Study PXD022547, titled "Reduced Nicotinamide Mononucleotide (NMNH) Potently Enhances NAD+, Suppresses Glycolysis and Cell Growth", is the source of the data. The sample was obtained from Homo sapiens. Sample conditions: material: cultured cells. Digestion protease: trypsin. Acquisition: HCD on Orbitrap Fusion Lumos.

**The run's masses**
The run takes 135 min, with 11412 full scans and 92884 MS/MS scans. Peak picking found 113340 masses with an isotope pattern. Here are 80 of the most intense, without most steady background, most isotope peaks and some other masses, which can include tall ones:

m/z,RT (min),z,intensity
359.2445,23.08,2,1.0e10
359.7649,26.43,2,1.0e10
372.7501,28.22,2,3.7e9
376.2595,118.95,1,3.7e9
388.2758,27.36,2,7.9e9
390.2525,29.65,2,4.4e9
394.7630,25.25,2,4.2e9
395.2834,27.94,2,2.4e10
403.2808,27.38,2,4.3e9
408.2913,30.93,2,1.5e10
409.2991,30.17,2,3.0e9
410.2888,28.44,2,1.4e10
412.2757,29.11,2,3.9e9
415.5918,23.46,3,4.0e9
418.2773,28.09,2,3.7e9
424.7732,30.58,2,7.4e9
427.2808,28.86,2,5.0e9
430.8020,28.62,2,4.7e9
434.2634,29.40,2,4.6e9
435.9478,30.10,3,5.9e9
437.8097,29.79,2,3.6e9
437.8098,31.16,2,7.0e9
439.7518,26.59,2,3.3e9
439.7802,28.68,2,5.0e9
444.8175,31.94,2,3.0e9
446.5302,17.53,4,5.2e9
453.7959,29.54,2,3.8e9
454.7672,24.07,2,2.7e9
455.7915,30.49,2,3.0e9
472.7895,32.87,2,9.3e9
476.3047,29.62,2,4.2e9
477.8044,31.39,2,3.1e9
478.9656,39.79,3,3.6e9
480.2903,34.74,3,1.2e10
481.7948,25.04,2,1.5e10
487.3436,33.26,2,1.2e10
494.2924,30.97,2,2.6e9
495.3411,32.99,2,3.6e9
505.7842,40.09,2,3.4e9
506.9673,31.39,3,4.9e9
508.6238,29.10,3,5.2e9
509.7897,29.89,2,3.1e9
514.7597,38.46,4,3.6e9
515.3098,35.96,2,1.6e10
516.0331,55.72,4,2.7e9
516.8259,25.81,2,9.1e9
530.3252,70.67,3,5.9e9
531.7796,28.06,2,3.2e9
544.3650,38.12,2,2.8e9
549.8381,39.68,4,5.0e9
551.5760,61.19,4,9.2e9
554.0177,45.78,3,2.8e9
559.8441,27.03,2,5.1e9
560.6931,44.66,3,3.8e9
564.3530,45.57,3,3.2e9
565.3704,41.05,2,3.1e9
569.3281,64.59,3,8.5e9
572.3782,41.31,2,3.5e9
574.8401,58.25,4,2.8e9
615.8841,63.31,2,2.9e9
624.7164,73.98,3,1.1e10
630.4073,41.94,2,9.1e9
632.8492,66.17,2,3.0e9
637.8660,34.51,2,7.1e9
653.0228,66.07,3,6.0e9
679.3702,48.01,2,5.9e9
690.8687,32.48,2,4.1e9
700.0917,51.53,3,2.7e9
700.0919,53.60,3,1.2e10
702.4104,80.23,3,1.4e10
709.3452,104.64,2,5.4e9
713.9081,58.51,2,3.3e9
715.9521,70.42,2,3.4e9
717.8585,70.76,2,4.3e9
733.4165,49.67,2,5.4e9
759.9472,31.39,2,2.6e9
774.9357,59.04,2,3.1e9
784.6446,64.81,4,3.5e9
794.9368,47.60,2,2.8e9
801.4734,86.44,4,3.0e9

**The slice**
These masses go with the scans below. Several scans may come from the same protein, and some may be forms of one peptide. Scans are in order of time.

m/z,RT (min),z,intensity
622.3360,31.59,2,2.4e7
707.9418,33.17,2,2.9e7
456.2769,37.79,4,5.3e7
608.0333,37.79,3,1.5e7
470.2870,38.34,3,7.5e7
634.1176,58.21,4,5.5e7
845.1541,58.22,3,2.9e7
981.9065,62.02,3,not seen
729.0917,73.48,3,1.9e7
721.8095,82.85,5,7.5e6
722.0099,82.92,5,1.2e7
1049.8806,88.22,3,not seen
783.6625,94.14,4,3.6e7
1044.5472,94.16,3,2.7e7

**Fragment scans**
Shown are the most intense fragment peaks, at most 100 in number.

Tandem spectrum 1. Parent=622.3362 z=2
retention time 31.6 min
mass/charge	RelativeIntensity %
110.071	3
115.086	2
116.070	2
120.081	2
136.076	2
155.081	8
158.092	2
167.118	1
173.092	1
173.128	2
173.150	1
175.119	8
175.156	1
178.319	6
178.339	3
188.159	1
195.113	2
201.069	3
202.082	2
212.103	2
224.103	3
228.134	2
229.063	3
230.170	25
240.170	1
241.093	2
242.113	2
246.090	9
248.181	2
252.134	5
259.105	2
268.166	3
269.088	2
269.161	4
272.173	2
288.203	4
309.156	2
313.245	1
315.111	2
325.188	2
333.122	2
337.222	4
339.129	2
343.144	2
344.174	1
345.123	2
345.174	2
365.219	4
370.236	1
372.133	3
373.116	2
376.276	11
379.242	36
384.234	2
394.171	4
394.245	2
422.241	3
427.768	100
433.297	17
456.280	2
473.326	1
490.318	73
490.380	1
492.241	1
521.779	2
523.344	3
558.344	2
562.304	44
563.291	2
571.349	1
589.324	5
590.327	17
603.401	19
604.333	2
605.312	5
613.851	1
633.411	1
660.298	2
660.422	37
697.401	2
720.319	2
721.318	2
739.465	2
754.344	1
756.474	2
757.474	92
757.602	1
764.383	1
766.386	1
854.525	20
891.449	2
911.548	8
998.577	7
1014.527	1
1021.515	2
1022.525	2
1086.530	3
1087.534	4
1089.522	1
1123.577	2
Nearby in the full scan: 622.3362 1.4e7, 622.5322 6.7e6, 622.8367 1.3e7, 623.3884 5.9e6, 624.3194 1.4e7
Peptide: MNSGPPGLGGK(tmt), probability 99%
Source protein: Ribosome biogenesis regulatory protein homolog (RRS1, Q15050)
Explained peaks:
| m/z | ion |
|---|---|
| 155.081 | internal-GP |
| 167.118 | internal-PP-CO |
| 195.113 | internal-PP |
| 202.082 | internal-NS |
| 224.103 | internal-SGP-H2O |
| 228.134 | internal-GLG |
| 229.063 | b2-NH3 |
| 230.170 | whole tag |
| 241.093 | internal-NSG-H2O |
| 242.113 | internal-SGP |
| 246.090 | b2 |
| 252.134 | internal-GPP |
| 259.105 | internal-NSG |
| 268.166 | internal-PGL |
| 309.156 | internal-GPPG |
| 315.111 | b3-H2O |
| 325.188 | internal-PGLG |
| 333.122 | b3 |
| 365.219 | internal-PPGL |
| 372.133 | b4-H2O |
| 373.116 | b4-NH3 |
| 376.276 | y1 |
| 379.242 | y6 2+ |
| 422.241 | internal-PPGLG |
| 427.768 | y7 2+ |
| 433.297 | y2 |
| 456.280 | y8 2+ |
| 490.318 | y3 |
| 603.401 | y4 |
| 660.422 | y5 |
| 757.474 | y6 |
| 854.525 | y7 |
| 911.548 | y8 |
| 998.577 | y9 |

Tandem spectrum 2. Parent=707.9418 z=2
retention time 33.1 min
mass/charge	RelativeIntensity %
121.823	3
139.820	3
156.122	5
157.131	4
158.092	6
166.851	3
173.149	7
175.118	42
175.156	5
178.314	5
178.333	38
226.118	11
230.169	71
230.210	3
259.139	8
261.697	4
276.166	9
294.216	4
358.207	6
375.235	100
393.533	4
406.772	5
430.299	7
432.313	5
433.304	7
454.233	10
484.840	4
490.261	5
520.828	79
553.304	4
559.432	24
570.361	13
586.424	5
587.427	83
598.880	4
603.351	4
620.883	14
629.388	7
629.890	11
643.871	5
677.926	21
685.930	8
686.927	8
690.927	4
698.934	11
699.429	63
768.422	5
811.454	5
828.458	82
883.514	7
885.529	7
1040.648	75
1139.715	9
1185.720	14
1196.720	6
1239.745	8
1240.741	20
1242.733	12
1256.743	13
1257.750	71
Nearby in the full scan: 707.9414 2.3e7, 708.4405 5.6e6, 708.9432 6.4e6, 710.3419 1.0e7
Peptide: (tmt)-K(tmt)PQLDVTR, probability 99%
Source protein: Ribosome biogenesis regulatory protein homolog (RRS1, Q15050)
Explained peaks:
| m/z | ion |
|---|---|
| 158.092 | y1-NH3 |
| 175.118 | y1 |
| 226.118 | internal-PQ |
| 230.169 | whole tag |
| 259.139 | y2-NH3 |
| 276.166 | y2 |
| 358.207 | y3-NH3 |
| 375.235 | y3 |
| 490.261 | y4 |
| 520.828 | b5 2+ |
| 559.432 | a1 |
| 570.361 | b6 2+ |
| 587.427 | b1 |
| 603.351 | y5 |
| 620.883 | b7 2+ |
| 698.934 | precursor-H2O 2+ |
| 699.429 | precursor-NH3 2+ |
| 828.458 | y7 |
| 1040.648 | b5 |
| 1139.715 | b6 |

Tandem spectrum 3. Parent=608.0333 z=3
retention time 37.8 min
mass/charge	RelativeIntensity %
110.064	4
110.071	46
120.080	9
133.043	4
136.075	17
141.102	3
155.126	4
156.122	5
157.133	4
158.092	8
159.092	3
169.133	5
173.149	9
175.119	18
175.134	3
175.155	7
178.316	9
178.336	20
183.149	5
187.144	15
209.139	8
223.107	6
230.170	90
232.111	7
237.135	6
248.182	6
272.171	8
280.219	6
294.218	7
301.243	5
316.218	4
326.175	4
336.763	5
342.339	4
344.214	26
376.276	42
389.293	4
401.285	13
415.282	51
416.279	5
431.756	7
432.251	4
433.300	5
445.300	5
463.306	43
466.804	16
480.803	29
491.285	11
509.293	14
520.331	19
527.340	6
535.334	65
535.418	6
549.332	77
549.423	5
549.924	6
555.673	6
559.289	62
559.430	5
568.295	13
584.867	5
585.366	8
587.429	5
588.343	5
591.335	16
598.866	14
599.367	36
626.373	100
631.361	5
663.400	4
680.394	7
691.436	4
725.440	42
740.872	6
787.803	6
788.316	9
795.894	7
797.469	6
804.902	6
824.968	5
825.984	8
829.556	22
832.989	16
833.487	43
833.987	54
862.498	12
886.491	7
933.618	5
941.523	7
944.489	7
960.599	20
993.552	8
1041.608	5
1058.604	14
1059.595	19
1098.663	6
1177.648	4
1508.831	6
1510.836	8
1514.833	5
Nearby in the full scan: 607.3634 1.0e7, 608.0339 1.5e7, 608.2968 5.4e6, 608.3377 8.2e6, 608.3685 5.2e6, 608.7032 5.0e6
Peptide: (tmt)-K(tmt)LEMHVYSK(tmt), probability 99%
Source protein: Cleavage and polyadenylation specificity factor subunit 3 (CPSF3, Q9UKF6)
Explained peaks:
| m/z | ion |
|---|---|
| 110.071 | imm H |
| 136.075 | imm Y |
| 230.170 | whole tag |
| 294.218 | b1 2+ |
| 376.276 | y1 |
| 415.282 | b3 2+ |
| 431.756 | y5 2+ |
| 445.300 | y2-H2O |
| 463.306 | y2 |
| 480.803 | b4 2+ |
| 549.332 | b5 2+ |
| 559.430 | a1 |
| 587.429 | b1 |
| 598.866 | b6 2+ |
| 626.373 | y3 |
| 680.394 | b7 2+ |
| 725.440 | y4 |
| 829.556 | b3 |
| 862.498 | y5 |
| 960.599 | b4 |

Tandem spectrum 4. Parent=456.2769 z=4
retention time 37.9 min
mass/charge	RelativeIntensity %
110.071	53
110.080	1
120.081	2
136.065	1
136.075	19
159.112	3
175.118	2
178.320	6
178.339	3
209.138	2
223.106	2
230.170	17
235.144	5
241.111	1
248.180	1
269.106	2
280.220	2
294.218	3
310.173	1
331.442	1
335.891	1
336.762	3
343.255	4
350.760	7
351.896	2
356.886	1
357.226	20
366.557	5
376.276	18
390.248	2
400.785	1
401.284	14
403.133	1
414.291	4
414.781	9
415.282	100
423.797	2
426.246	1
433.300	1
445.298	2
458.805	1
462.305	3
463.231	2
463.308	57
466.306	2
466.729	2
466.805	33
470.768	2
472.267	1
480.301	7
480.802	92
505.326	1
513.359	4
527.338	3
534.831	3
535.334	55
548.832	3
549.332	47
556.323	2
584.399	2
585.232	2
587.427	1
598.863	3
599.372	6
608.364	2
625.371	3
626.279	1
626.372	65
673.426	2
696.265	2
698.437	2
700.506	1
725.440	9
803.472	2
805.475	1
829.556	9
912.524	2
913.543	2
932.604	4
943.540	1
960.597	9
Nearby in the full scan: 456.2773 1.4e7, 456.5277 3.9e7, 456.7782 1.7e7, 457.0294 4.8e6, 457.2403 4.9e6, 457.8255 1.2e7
The same neutral mass as scan 3, at another charge and at about the same time. Recurring here: scan 3's b4, b4 2+, b5 2+, b6 2+, y1, y2, y3 and y4.
Peptide: (tmt)-K(tmt)LEMHVYSK(tmt), probability 99%
Source protein: Cleavage and polyadenylation specificity factor subunit 3 (CPSF3, Q9UKF6)
Explained peaks:
| m/z | ion |
|---|---|
| 110.071 | imm H |
| 136.075 | imm Y |
| 230.170 | whole tag |
| 241.111 | internal-MH-CO |
| 269.106 | internal-MH |
| 294.218 | b1 2+ |
| 350.760 | b2 2+ |
| 366.557 | b5 3+ |
| 376.276 | y1 |
| 415.282 | b3 2+ |
| 445.298 | y2-H2O |
| 463.308 | y2 |
| 480.802 | b4 2+ |
| 549.332 | b5 2+ |
| 587.427 | b1 |
| 598.863 | b6 2+ |
| 608.364 | y3-H2O |
| 626.372 | y3 |
| 700.506 | b2 |
| 725.440 | y4 |
| 829.556 | b3 |
| 932.604 | a4 |
| 960.597 | b4 |

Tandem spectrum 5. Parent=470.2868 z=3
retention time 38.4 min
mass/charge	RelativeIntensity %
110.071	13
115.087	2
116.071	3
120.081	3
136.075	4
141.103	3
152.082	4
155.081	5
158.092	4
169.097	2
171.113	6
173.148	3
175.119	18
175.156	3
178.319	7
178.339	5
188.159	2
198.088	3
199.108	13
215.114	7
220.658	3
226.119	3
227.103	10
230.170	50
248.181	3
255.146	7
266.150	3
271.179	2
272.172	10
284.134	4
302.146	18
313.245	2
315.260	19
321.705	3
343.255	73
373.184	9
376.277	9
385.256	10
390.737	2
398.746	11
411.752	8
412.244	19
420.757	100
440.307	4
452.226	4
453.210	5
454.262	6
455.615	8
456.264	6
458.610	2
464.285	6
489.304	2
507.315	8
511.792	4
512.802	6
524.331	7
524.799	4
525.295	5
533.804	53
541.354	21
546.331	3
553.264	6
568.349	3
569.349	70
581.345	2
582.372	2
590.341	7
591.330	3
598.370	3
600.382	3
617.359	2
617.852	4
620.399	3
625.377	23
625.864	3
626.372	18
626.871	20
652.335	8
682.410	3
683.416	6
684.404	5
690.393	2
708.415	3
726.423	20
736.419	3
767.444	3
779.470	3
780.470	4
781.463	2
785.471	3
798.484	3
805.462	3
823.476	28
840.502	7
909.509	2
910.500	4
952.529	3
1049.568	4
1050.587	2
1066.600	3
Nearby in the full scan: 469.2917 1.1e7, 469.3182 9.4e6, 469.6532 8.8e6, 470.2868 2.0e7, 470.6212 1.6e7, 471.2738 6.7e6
Peptide: (tmt)-LPEPTTRLPR, probability 99%
Source protein: Ribosome biogenesis regulatory protein homolog (RRS1, Q15050)
Explained peaks:
| m/z | ion |
|---|---|
| 158.092 | y1-NH3 |
| 171.113 | internal-PT-CO |
| 175.119 | y1 |
| 199.108 | internal-PT |
| 227.103 | internal-PE |
| 230.170 | whole tag |
| 255.146 | y2-NH3 |
| 271.179 | y4 2+ |
| 272.172 | y2 |
| 315.260 | a1 |
| 321.705 | y5 2+ |
| 343.255 | b1 |
| 385.256 | y3 |
| 411.752 | y7-H2O 2+ |
| 412.244 | y7-NH3 2+ |
| 420.757 | y7 2+ |
| 440.307 | b2 |
| 464.285 | precursor-H2O 3+ |
| 512.802 | b7 2+ |
| 524.331 | y4-NH3 |
| 524.799 | y9-H2O 2+ |
| 525.295 | y9-NH3 2+ |
| 533.804 | y9 2+ |
| 541.354 | y4 |
| 569.349 | b3 |
| 625.377 | y5-NH3 |
| 726.423 | y6-NH3 |
| 767.444 | b5 |
| 823.476 | y7-NH3 |
| 840.502 | y7 |
| 952.529 | y8-NH3 |
| 1049.568 | y9-NH3 |
| 1066.600 | y9 |

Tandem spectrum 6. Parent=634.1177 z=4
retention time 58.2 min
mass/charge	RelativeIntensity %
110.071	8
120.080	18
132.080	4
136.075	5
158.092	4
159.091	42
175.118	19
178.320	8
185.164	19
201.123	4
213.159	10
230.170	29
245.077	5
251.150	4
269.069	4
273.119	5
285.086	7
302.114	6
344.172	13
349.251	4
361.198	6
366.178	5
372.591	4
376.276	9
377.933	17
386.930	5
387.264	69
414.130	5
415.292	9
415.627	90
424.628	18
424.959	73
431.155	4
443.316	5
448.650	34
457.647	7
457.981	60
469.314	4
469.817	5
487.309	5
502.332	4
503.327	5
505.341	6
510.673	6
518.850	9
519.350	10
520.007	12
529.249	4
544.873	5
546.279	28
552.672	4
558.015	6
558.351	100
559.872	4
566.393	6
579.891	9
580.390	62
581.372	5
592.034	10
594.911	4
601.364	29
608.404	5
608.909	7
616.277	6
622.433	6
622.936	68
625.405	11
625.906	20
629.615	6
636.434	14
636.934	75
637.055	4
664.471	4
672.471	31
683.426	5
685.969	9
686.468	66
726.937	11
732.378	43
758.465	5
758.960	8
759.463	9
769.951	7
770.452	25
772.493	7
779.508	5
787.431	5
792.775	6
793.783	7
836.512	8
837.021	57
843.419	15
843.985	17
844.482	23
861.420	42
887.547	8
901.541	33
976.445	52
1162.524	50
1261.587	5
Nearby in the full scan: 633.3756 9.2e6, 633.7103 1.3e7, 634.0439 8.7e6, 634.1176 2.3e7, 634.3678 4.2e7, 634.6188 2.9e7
Peptide: (tmt)-K(tmt)K(tmt)TNLVWDEVSGQWR, probability 99%
Source protein: Ribosome biogenesis regulatory protein homolog (RRS1, Q15050)
Explained peaks:
| m/z | ion |
|---|---|
| 158.092 | y1-NH3 |
| 159.091 | imm W |
| 175.118 | y1 |
| 185.164 | internal-LV-CO |
| 213.159 | internal-LV |
| 230.170 | whole tag |
| 245.077 | internal-DE |
| 273.119 | internal-SGQ |
| 302.114 | internal-WD |
| 344.172 | y2-NH3 |
| 349.251 | b3 3+ |
| 361.198 | y2 |
| 387.264 | b4 3+ |
| 424.959 | b5 3+ |
| 431.155 | internal-WDE |
| 457.981 | b6 3+ |
| 520.007 | b7 3+ |
| 529.249 | y4-NH3 |
| 546.279 | y4 |
| 558.351 | b8 3+ |
| 580.390 | b4 2+ |
| 601.364 | b9 3+ |
| 616.277 | y5-NH3 |
| 629.615 | precursor-H2O 4+ |
| 636.934 | b5 2+ |
| 686.468 | b6 2+ |
| 732.378 | y6 |
| 779.508 | b7 2+ |
| 837.021 | b8 2+ |
| 861.420 | y7 |
| 901.541 | b9 2+ |
| 976.445 | y8 |
| 1162.524 | y9 |
| 1261.587 | y10 |

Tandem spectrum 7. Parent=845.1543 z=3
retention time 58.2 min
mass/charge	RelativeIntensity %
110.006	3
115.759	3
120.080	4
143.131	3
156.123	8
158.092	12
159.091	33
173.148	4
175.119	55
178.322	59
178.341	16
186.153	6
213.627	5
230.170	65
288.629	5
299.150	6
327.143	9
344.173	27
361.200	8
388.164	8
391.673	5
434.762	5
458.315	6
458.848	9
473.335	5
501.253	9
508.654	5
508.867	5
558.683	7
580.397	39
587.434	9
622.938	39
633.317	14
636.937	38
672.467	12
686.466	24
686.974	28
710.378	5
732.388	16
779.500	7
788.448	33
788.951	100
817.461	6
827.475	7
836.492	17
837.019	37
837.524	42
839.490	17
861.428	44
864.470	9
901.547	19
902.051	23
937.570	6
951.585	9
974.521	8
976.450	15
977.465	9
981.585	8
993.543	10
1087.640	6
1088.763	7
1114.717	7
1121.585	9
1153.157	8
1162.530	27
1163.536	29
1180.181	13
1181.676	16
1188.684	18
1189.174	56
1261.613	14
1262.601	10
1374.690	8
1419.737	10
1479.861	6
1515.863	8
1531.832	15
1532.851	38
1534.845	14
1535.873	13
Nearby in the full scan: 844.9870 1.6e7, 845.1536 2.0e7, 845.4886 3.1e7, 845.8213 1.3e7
The same neutral mass as scan 6, at another charge and at about the same time. The peaks in common include scan 6's b9 2+, y1, y2, y6, y7, y8, y9 and y10.
Peptide: (tmt)-K(tmt)K(tmt)TNLVWDEVSGQWR, probability 99%
Source protein: Ribosome biogenesis regulatory protein homolog (RRS1, Q15050)
Explained peaks:
| m/z | ion |
|---|---|
| 158.092 | y1-NH3 |
| 159.091 | imm W |
| 175.119 | y1 |
| 230.170 | whole tag |
| 344.173 | y2-NH3 |
| 361.200 | y2 |
| 580.397 | b4 2+ |
| 587.434 | b1 |
| 633.317 | y5 |
| 636.937 | b5 2+ |
| 686.466 | b6 2+ |
| 686.974 | b6 2+ iso1 |
| 732.388 | y6 |
| 779.500 | b7 2+ |
| 837.019 | b8 2+ |
| 837.524 | b8 2+ iso1 |
| 839.490 | precursor-NH3 3+ |
| 861.428 | y7 |
| 901.547 | b9 2+ |
| 902.051 | b9 2+ iso1 |
| 976.450 | y8 |
| 1162.530 | y9 |
| 1163.536 | y9 iso1 |
| 1180.181 | b14 2+ |
| 1261.613 | y10 |
| 1374.690 | y11 |

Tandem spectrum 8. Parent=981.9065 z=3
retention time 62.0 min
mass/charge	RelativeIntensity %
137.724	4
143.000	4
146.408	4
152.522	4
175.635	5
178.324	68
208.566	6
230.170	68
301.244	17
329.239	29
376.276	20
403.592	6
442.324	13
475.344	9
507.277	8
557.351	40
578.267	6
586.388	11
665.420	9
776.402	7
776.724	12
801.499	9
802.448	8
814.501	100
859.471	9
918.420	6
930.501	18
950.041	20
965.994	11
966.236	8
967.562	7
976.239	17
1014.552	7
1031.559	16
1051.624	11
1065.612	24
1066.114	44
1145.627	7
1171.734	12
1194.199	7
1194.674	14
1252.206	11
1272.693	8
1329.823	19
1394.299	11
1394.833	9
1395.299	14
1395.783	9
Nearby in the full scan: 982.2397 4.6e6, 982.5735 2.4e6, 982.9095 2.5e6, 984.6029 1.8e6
Peptide: (tmt)-VIDGTSGATLQASALSAK(tmt)PGGQVK(tmt), probability 99%
Source protein: Dual E2 ubiquitin-conjugating enzyme/E3 ubiquitin-protein ligase BIRC6 (BIRC6, Q9NR09)
Explained peaks:
| m/z | ion |
|---|---|
| 230.170 | whole tag |
| 301.244 | a1 |
| 329.239 | b1 |
| 376.276 | y1 |
| 442.324 | b2 |
| 475.344 | y2 |
| 557.351 | b3 |
| 586.388 | y7 2+ |
| 665.420 | y9 2+ |
| 802.448 | b6 |
| 814.501 | y6 |
| 859.471 | b7 |
| 930.501 | b8 |
| 976.239 | precursor-NH3 3+ |
| 1031.559 | b9 |
| 1065.612 | b18 2+ |
| 1066.114 | b18 2+ iso1 |
| 1194.199 | y21 2+ |
| 1272.693 | b11 |
| 1329.823 | y9 |

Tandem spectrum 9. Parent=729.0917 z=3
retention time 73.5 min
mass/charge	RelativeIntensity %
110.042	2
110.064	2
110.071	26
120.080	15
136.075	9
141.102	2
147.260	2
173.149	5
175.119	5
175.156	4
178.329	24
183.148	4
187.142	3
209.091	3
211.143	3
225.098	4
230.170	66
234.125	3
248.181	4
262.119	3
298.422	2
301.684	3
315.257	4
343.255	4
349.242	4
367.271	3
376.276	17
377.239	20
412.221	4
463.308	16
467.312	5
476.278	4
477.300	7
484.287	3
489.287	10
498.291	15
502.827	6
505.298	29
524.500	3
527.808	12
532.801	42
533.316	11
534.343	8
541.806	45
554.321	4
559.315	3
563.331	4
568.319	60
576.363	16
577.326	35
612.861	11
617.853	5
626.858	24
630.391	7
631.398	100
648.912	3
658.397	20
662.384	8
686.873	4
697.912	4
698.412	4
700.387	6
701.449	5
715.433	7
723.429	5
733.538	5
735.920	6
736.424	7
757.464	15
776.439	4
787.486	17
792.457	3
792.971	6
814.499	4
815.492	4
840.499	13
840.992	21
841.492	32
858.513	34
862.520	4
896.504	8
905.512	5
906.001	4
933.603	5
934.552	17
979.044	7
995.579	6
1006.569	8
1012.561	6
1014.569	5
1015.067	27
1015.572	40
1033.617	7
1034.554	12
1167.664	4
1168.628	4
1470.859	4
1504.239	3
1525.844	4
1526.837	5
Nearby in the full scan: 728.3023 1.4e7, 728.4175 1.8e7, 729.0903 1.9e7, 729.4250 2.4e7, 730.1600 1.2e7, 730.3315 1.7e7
Peptide: (tmt)-FQPLFGDFAAEK(tmt)K(tmt), probability 99%
Source protein: Ribosome biogenesis regulatory protein homolog (RRS1, Q15050)
Explained peaks:
| m/z | ion |
|---|---|
| 120.080 | imm F |
| 230.170 | whole tag |
| 349.242 | a1 |
| 367.271 | y2 2+ |
| 376.276 | y1 |
| 377.239 | b1 |
| 467.312 | y4 2+ |
| 477.300 | a2 |
| 502.827 | y5 2+ |
| 505.298 | b2 |
| 576.363 | y6 2+ |
| 662.384 | y8 2+ |
| 698.412 | b4-NH3 |
| 715.433 | b4 |
| 723.429 | precursor-NH3 3+ |
| 733.538 | y2 |
| 735.920 | y9 2+ |
| 736.424 | y9 2+ iso1 |
| 792.457 | y10 2+ |
| 840.992 | y11 2+ |
| 841.492 | y11 2+ iso1 |
| 896.504 | b12-H2O 2+ |
| 905.512 | b12 2+ |
| 933.603 | y4 |
| 1034.554 | b7 |
| 1470.859 | y9 |
Probably mixed in: (tmt)-ILSDVTHSAVFGVPASK(tmt)/3 at m/z 729.43, with y2 463.308, y3 534.343, y4 631.398, b4 658.397, b5 757.464, y6 787.486, b6 858.513, y7 934.552, b7 995.579

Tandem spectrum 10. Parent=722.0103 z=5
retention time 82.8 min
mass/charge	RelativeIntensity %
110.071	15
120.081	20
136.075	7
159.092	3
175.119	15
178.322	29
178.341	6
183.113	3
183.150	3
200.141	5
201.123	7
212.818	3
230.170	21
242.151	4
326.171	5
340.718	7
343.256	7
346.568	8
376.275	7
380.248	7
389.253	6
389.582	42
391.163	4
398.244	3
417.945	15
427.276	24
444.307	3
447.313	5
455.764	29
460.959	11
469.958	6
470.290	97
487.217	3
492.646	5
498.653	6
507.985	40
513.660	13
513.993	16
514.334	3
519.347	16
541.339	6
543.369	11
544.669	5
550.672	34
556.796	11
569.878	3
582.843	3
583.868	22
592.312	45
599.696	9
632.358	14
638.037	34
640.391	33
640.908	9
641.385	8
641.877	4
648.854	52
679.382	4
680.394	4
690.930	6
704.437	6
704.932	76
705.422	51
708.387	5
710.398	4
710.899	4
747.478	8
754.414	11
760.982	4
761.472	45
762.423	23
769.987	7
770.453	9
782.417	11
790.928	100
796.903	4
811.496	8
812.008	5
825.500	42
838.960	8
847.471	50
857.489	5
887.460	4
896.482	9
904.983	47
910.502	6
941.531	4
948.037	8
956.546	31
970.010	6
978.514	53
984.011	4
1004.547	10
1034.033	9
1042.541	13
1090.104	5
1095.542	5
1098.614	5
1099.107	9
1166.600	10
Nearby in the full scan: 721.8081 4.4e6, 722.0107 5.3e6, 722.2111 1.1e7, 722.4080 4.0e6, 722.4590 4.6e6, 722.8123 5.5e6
Peptide: (tmt)-ITVHK(tmt)ELELQFDLGNLLASDRNPPTGLR via the M+1 peak, probability 99%
Source protein: Ribosome biogenesis regulatory protein homolog (RRS1, Q15050)
Explained peaks:
| m/z | ion |
|---|---|
| 110.071 | imm H |
| 120.081 | imm F |
| 175.119 | y1 |
| 183.113 | internal-TV-H2O |
| 201.123 | internal-TV |
| 230.170 | whole tag |
| 242.151 | internal-LQ |
| 340.718 | b4 2+ |
| 343.256 | b1 |
| 346.568 | b5 3+ |
| 389.582 | b6 3+ |
| 391.163 | internal-QFD |
| 427.276 | b7 3+ |
| 444.307 | b2 |
| 455.764 | y8 2+ |
| 470.290 | b8 3+ |
| 507.985 | b9 3+ |
| 519.347 | b5 2+ |
| 543.369 | b3 |
| 550.672 | b10 3+ |
| 556.796 | y10 2+ |
| 583.868 | b6 2+ |
| 592.312 | y11 2+ |
| 599.696 | b11 3+ |
| 638.037 | b12 3+ |
| 648.854 | y12 2+ |
| 704.932 | b8 2+ |
| 754.414 | y7 |
| 761.472 | b9 2+ |
| 762.423 | y14 2+ |
| 770.453 | b16 3+ |
| 782.417 | y15-NH3 2+ |
| 790.928 | y15 2+ |
| 825.500 | b10 2+ |
| 838.960 | y16-NH3 2+ |
| 847.471 | y16 2+ |
| 896.482 | y17-NH3 2+ |
| 904.983 | y17 2+ |
| 948.037 | b12-NH3 2+ |
| 956.546 | b12 2+ |
| 970.010 | y18-NH3 2+ |
| 978.514 | y18 2+ |
| 1034.033 | y19-NH3 2+ |
| 1042.541 | y19 2+ |
| 1090.104 | b15-NH3 2+ |
| 1095.542 | y10-NH3 |
| 1098.614 | b15 2+ |
| 1099.107 | b15 2+ iso1 |
| 1166.600 | y11-NH3 |

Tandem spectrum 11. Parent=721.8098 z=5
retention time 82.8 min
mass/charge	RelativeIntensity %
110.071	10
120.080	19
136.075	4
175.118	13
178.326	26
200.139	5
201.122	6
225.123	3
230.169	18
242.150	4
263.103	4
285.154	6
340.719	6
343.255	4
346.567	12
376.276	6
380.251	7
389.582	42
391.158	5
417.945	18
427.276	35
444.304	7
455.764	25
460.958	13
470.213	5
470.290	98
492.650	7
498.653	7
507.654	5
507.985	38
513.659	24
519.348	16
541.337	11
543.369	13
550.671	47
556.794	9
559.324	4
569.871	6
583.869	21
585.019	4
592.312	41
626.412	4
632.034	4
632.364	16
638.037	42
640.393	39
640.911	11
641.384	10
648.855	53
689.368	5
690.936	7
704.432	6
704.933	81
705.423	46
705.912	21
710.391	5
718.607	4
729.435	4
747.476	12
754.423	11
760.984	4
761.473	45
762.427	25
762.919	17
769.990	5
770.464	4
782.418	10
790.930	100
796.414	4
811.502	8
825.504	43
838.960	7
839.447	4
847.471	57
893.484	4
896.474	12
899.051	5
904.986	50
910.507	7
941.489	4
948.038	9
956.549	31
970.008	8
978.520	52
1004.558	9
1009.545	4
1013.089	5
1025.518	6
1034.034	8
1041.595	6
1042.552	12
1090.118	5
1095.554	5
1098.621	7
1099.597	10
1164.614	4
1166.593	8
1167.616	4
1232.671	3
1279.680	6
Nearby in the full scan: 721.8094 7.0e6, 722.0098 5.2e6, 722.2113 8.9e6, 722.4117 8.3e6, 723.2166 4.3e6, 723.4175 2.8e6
Peptide: (tmt)-ITVHK(tmt)ELELQFDLGNLLASDRNPPTGLR, probability 99%
Source protein: Ribosome biogenesis regulatory protein homolog (RRS1, Q15050)
Explained peaks:
| m/z | ion |
|---|---|
| 110.071 | imm H |
| 120.080 | imm F |
| 175.118 | y1 |
| 201.122 | internal-TV |
| 230.169 | whole tag |
| 242.150 | internal-LQ |
| 263.103 | internal-FD |
| 285.154 | internal-LGN |
| 340.719 | b4 2+ |
| 343.255 | b1 |
| 346.567 | b5 3+ |
| 389.582 | b6 3+ |
| 427.276 | b7 3+ |
| 444.304 | b2 |
| 455.764 | y8 2+ |
| 470.290 | b8 3+ |
| 507.985 | b9 3+ |
| 519.348 | b5 2+ |
| 543.369 | b3 |
| 550.671 | b10 3+ |
| 556.794 | y10 2+ |
| 583.869 | b6 2+ |
| 592.312 | y11 2+ |
| 638.037 | b12 3+ |
| 648.855 | y12 2+ |
| 704.933 | b8 2+ |
| 729.435 | internal-K(tmt)ELE |
| 754.423 | y7 |
| 761.473 | b9 2+ |
| 782.418 | y15-NH3 2+ |
| 790.930 | y15 2+ |
| 825.504 | b10 2+ |
| 838.960 | y16-NH3 2+ |
| 847.471 | y16 2+ |
| 896.474 | y17-NH3 2+ |
| 904.986 | y17 2+ |
| 948.038 | b12-NH3 2+ |
| 956.549 | b12 2+ |
| 970.008 | y18-NH3 2+ |
| 978.520 | y18 2+ |
| 1013.089 | b13 2+ |
| 1034.034 | y19-NH3 2+ |
| 1041.595 | b14 2+ |
| 1042.552 | y19 2+ |
| 1090.118 | b15-NH3 2+ |
| 1095.554 | y10-NH3 |
| 1098.621 | b15 2+ |
| 1166.593 | y11-NH3 |
| 1279.680 | y12-NH3 |

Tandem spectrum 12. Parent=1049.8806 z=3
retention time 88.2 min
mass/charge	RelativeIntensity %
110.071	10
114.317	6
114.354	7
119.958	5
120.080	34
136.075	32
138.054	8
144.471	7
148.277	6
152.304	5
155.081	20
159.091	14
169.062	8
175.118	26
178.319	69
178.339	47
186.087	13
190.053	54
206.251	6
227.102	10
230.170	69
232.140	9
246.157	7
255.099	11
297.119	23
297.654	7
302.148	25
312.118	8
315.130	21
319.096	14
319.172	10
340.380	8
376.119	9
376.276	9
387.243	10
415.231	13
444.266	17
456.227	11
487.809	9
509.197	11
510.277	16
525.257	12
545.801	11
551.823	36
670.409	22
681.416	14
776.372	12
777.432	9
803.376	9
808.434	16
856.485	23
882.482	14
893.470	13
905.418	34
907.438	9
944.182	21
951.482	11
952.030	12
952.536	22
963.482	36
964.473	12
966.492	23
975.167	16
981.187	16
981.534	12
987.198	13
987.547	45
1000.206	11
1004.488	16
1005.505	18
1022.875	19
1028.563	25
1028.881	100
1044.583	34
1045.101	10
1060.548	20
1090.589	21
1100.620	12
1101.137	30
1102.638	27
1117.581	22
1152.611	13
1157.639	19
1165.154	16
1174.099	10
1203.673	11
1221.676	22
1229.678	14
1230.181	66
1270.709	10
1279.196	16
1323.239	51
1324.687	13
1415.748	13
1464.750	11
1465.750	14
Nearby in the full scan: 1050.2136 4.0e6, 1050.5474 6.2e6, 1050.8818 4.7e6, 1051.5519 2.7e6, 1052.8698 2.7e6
Peptide: (ac)-M(ox)EGQSVEELLAK(tmt)AEQDEAEK(tmt)LQR, probability 99%
Source protein: Ribosome biogenesis regulatory protein homolog (RRS1, Q15050)
Explained peaks:
| m/z | ion |
|---|---|
| 175.118 | y1 |
| 190.053 | b1 |
| 230.170 | whole tag |
| 255.099 | b2-CH4SO |
| 312.118 | b3-CH4SO |
| 319.096 | b2 |
| 376.119 | b3 |
| 551.823 | y7 2+ |
| 952.030 | y12 2+ |
| 952.536 | y12 2+ iso1 |
| 987.547 | y13 2+ |
| 1100.620 | y15 2+ |
| 1102.638 | y7 |
| 1165.154 | y16 2+ |
| 1229.678 | y17 2+ |
| 1270.709 | y18-NH3 2+ |
| 1279.196 | y18 2+ |

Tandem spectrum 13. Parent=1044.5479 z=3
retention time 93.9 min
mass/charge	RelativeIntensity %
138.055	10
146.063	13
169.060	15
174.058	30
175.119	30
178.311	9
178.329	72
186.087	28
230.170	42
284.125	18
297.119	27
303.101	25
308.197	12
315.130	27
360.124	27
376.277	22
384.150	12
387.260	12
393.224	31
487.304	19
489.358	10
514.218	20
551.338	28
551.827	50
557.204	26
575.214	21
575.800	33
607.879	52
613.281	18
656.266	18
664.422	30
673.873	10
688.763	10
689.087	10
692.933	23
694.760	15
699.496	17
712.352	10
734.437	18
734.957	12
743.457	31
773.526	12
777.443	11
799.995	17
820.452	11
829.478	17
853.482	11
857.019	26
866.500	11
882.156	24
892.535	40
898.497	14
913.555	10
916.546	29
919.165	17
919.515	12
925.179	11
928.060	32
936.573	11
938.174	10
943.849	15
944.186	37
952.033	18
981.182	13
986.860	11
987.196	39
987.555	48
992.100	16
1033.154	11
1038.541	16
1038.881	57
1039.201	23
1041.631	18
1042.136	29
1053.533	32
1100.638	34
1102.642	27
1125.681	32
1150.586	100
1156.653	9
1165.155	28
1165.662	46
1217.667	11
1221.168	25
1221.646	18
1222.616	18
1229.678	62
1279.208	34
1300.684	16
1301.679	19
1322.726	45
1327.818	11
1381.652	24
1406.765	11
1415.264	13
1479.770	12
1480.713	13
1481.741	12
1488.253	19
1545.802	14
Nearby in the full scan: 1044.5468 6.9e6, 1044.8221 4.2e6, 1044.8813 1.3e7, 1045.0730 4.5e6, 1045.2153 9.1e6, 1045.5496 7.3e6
Relative to scan 12, the neutral mass is about 16.00 Da lighter. Shared peaks include scan 12's y7, y7 2+, y12 2+, y13 2+, y15 2+, y16 2+, y17 2+ and y18 2+. Moved by the same mass: scan 12's b1 to 174.058, b2 to 303.101, b3 to 360.124.
Peptide: (ac)-MEGQSVEELLAK(tmt)AEQDEAEK(tmt)LQR, probability 99%
Source protein: Ribosome biogenesis regulatory protein homolog (RRS1, Q15050)
Explained peaks:
| m/z | ion |
|---|---|
| 146.063 | a1 |
| 174.058 | b1 |
| 175.119 | y1 |
| 230.170 | whole tag |
| 297.119 | internal-EGQ-H2O |
| 303.101 | b2 |
| 315.130 | internal-EGQ |
| 360.124 | b3 |
| 387.260 | y4 2+ |
| 487.304 | y6 2+ |
| 551.827 | y7 2+ |
| 557.204 | b5-H2O |
| 575.214 | b5 |
| 656.266 | b6-H2O |
| 773.526 | y4 |
| 943.849 | y21 3+ |
| 944.186 | y21 3+ iso1 |
| 952.033 | y12 2+ |
| 986.860 | y22 3+ |
| 987.555 | y13 2+ |
| 1038.541 | precursor-H2O 3+ |
| 1038.881 | precursor-NH3 3+ |
| 1100.638 | y15 2+ |
| 1102.642 | y7 |
| 1156.653 | y16-NH3 2+ |
| 1165.155 | y16 2+ |
| 1165.662 | y16 2+ iso1 |
| 1217.667 | y8 |
| 1221.168 | y17-NH3 2+ |
| 1229.678 | y17 2+ |
| 1279.208 | y18 2+ |
| 1322.726 | y19 2+ |
| 1406.765 | y21-NH3 2+ |
| 1415.264 | y21 2+ |
| 1479.770 | y22 2+ |
| 1545.802 | y11 |

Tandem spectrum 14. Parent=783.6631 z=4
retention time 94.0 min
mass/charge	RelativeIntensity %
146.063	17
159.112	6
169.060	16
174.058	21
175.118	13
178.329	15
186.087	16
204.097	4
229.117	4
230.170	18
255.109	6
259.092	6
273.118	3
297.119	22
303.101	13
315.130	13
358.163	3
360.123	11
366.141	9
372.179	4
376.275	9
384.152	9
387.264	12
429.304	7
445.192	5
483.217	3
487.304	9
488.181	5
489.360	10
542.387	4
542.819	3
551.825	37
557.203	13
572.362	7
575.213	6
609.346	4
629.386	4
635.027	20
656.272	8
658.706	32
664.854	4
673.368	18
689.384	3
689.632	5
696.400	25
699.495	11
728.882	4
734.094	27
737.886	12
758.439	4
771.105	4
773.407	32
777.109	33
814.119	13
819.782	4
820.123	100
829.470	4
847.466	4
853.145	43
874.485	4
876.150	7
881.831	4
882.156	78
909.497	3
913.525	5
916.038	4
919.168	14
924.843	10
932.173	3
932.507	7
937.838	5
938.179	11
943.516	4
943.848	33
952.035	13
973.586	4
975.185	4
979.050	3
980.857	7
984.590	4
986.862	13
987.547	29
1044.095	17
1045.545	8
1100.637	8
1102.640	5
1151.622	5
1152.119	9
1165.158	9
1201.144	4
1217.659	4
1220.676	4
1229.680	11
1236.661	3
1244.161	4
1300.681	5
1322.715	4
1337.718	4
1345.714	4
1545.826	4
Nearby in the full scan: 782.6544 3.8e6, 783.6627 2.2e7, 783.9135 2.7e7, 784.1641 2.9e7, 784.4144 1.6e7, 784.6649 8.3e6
The same neutral mass as scan 13, in a different charge state and at about the same time. Shared peaks include scan 13's y8, y12 2+, y13 2+, y15 2+, y16 2+, y17 2+, y21 3+ and y22 3+.
Peptide: (ac)-MEGQSVEELLAK(tmt)AEQDEAEK(tmt)LQR, probability 99%
Source protein: Ribosome biogenesis regulatory protein homolog (RRS1, Q15050)
Explained peaks:
| m/z | ion |
|---|---|
| 146.063 | a1 |
| 174.058 | b1 |
| 175.118 | y1 |
| 186.087 | internal-GQ |
| 229.117 | internal-VE |
| 230.170 | whole tag |
| 255.109 | internal-GQS-H2O |
| 259.092 | internal-EE |
| 273.118 | internal-GQS |
| 297.119 | internal-EGQ-H2O |
| 303.101 | b2 |
| 315.130 | internal-EGQ |
| 358.163 | internal-VEE |
| 360.123 | b3 |
| 372.179 | internal-EEL |
| 387.264 | y4 2+ |
| 429.304 | internal-AK(tmt) |
| 445.192 | internal-SVEE |
| 487.304 | y6 2+ |
| 488.181 | b4 |
| 542.387 | internal-LAK(tmt) |
| 542.819 | y7-H2O 2+ |
| 551.825 | y7 2+ |
| 557.203 | b5-H2O |
| 575.213 | b5 |
| 635.027 | y12 3+ |
| 656.272 | b6-H2O |
| 658.706 | y13 3+ |
| 664.854 | y9-NH3 2+ |
| 673.368 | y9 2+ |
| 696.400 | y14 3+ |
| 728.882 | y10-H2O 2+ |
| 734.094 | y15 3+ |
| 737.886 | y10 2+ |
| 773.407 | y11 2+ |
| 777.109 | y16 3+ |
| 820.123 | y17 3+ |
| 853.145 | y18 3+ |
| 882.156 | y19 3+ |
| 924.843 | y20 3+ |
| 943.516 | y12-NH3 2+ |
| 943.848 | y21 3+ |
| 952.035 | y12 2+ |
| 986.862 | y22 3+ |
| 987.547 | y13 2+ |
| 1044.095 | y14 2+ |
| 1100.637 | y15 2+ |
| 1102.640 | y7 |
| 1165.158 | y16 2+ |
| 1217.659 | y8 |
| 1220.676 | y17-H2O 2+ |
| 1229.680 | y17 2+ |
| 1345.714 | y9 |

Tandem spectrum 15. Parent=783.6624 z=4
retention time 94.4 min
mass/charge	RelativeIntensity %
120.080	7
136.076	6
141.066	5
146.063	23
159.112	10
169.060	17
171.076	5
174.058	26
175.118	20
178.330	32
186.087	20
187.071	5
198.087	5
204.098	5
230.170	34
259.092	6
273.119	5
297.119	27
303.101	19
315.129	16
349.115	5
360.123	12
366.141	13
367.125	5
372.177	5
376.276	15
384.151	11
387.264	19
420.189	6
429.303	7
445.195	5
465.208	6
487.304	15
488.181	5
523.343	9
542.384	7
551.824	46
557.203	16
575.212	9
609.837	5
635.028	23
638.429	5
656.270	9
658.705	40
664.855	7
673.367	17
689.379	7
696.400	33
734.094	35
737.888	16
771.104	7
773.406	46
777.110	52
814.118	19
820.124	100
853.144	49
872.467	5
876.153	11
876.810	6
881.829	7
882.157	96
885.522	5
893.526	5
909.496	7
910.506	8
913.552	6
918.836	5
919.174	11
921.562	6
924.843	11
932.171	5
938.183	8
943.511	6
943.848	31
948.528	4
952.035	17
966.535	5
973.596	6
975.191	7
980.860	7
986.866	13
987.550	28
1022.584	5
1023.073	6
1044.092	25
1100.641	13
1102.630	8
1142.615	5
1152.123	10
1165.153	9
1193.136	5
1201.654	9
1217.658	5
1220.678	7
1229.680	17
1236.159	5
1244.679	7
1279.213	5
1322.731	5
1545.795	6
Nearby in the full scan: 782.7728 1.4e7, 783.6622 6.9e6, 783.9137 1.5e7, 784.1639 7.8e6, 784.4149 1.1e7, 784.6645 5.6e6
The same neutral mass as scan 13, at another charge and at about the same time. Shared peaks include that scan's y13 2+, y15 2+, y16 2+, y17 2+, y18 2+, y19 2+, y21 3+ and y22 3+.
Peptide: (ac)-MEGQSVEELLAK(tmt)AEQDEAEK(tmt)LQR, probability 99%
Source protein: Ribosome biogenesis regulatory protein homolog (RRS1, Q15050)
Explained peaks:
| m/z | ion |
|---|---|
| 146.063 | a1 |
| 169.060 | internal-EG-H2O |
| 174.058 | b1 |
| 175.118 | y1 |
| 186.087 | internal-GQ |
| 187.071 | internal-EG |
| 230.170 | whole tag |
| 259.092 | internal-EE |
| 273.119 | internal-GQS |
| 297.119 | internal-EGQ-H2O |
| 303.101 | b2 |
| 315.129 | internal-EGQ |
| 360.123 | b3 |
| 372.177 | internal-EEL |
| 387.264 | y4 2+ |
| 429.303 | internal-AK(tmt) |
| 445.195 | internal-SVEE |
| 487.304 | y6 2+ |
| 488.181 | b4 |
| 542.384 | internal-LAK(tmt) |
| 551.824 | y7 2+ |
| 557.203 | b5-H2O |
| 575.212 | b5 |
| 635.028 | y12 3+ |
| 656.270 | b6-H2O |
| 658.705 | y13 3+ |
| 664.855 | y9-NH3 2+ |
| 673.367 | y9 2+ |
| 696.400 | y14 3+ |
| 734.094 | y15 3+ |
| 737.888 | y10 2+ |
| 773.406 | y11 2+ |
| 777.110 | y16 3+ |
| 820.124 | y17 3+ |
| 853.144 | y18 3+ |
| 882.157 | y19 3+ |
| 924.843 | y20 3+ |
| 943.848 | y21 3+ |
| 952.035 | y12 2+ |
| 973.596 | y6 |
| 986.866 | y22 3+ |
| 987.550 | y13 2+ |
| 1044.092 | y14 2+ |
| 1100.641 | y15 2+ |
| 1102.630 | y7 |
| 1165.153 | y16 2+ |
| 1217.658 | y8 |
| 1220.678 | y17-H2O 2+ |
| 1229.680 | y17 2+ |
| 1279.213 | y18 2+ |
| 1322.731 | y19 2+ |
| 1545.795 | y11 |

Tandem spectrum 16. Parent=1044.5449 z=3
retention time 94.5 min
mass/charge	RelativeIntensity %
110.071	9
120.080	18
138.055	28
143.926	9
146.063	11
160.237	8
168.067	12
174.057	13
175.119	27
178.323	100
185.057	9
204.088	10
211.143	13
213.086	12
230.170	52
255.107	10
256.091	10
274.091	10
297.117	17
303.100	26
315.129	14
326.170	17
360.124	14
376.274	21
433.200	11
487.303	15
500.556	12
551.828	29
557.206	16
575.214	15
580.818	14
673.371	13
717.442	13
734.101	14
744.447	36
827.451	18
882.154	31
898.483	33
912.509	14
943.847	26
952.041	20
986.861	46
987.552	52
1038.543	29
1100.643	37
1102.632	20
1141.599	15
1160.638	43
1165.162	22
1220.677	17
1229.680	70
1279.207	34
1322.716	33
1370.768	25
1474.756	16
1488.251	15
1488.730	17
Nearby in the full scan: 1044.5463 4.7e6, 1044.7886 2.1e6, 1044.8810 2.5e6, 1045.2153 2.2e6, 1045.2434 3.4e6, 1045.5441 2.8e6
Same neutral mass as scan 15, in a different charge state and at about the same time. Shared peaks include that scan's y13 2+, y15 2+, y16 2+, y17 2+, y18 2+, y19 2+, y21 3+ and y22 3+.
Peptide: (ac)-MEGQSVEELLAK(tmt)AEQDEAEK(tmt)LQR, probability 99%
Source protein: Ribosome biogenesis regulatory protein homolog (RRS1, Q15050)
Explained peaks:
| m/z | ion |
|---|---|
| 146.063 | a1 |
| 174.057 | b1 |
| 175.119 | y1 |
| 230.170 | whole tag |
| 297.117 | internal-EGQ-H2O |
| 303.100 | b2 |
| 315.129 | internal-EGQ |
| 360.124 | b3 |
| 487.303 | y6 2+ |
| 551.828 | y7 2+ |
| 557.206 | b5-H2O |
| 575.214 | b5 |
| 673.371 | y9 2+ |
| 943.847 | y21 3+ |
| 952.041 | y12 2+ |
| 986.861 | y22 3+ |
| 987.552 | y13 2+ |
| 1038.543 | precursor-H2O 3+ |
| 1100.643 | y15 2+ |
| 1102.632 | y7 |
| 1165.162 | y16 2+ |
| 1220.677 | y17-H2O 2+ |
| 1229.680 | y17 2+ |
| 1279.207 | y18 2+ |
| 1322.716 | y19 2+ |
| 1474.756 | y10 |

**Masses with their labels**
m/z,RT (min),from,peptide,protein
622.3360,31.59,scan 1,MNSGPPGLGGK(tmt),RRS1
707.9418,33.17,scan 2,(tmt)-K(tmt)PQLDVTR,RRS1
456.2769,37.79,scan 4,(tmt)-K(tmt)LEMHVYSK(tmt),CPSF3
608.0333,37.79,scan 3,(tmt)-K(tmt)LEMHVYSK(tmt),CPSF3
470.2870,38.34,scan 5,(tmt)-LPEPTTRLPR,RRS1
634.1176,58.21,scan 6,(tmt)-K(tmt)K(tmt)TNLVWDEVSGQWR,RRS1
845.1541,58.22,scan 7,(tmt)-K(tmt)K(tmt)TNLVWDEVSGQWR,RRS1
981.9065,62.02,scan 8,(tmt)-VIDGTSGATLQASALSAK(tmt)PGGQVK(tmt),BIRC6
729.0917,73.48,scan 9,(tmt)-FQPLFGDFAAEK(tmt)K(tmt),RRS1
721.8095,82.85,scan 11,(tmt)-ITVHK(tmt)ELELQFDLGNLLASDRNPPTGLR,RRS1
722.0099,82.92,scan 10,(tmt)-ITVHK(tmt)ELELQFDLGNLLASDRNPPTGLR via the M+1 peak,RRS1
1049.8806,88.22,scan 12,(ac)-M(ox)EGQSVEELLAK(tmt)AEQDEAEK(tmt)LQR,RRS1
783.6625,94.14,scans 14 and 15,(ac)-MEGQSVEELLAK(tmt)AEQDEAEK(tmt)LQR,RRS1
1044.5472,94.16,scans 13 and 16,(ac)-MEGQSVEELLAK(tmt)AEQDEAEK(tmt)LQR,RRS1

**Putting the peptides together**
- Scans 1, 2, 5, 6, 7, 9, 10, 11, 12, 13, 14, 15 and 16: 7 peptides of Ribosome biogenesis regulatory protein homolog (RRS1, Q15050). These scans cover residues 1-51, 92-101, 127-141, 254-266, 279-286 and 342-352 of its 365 residues.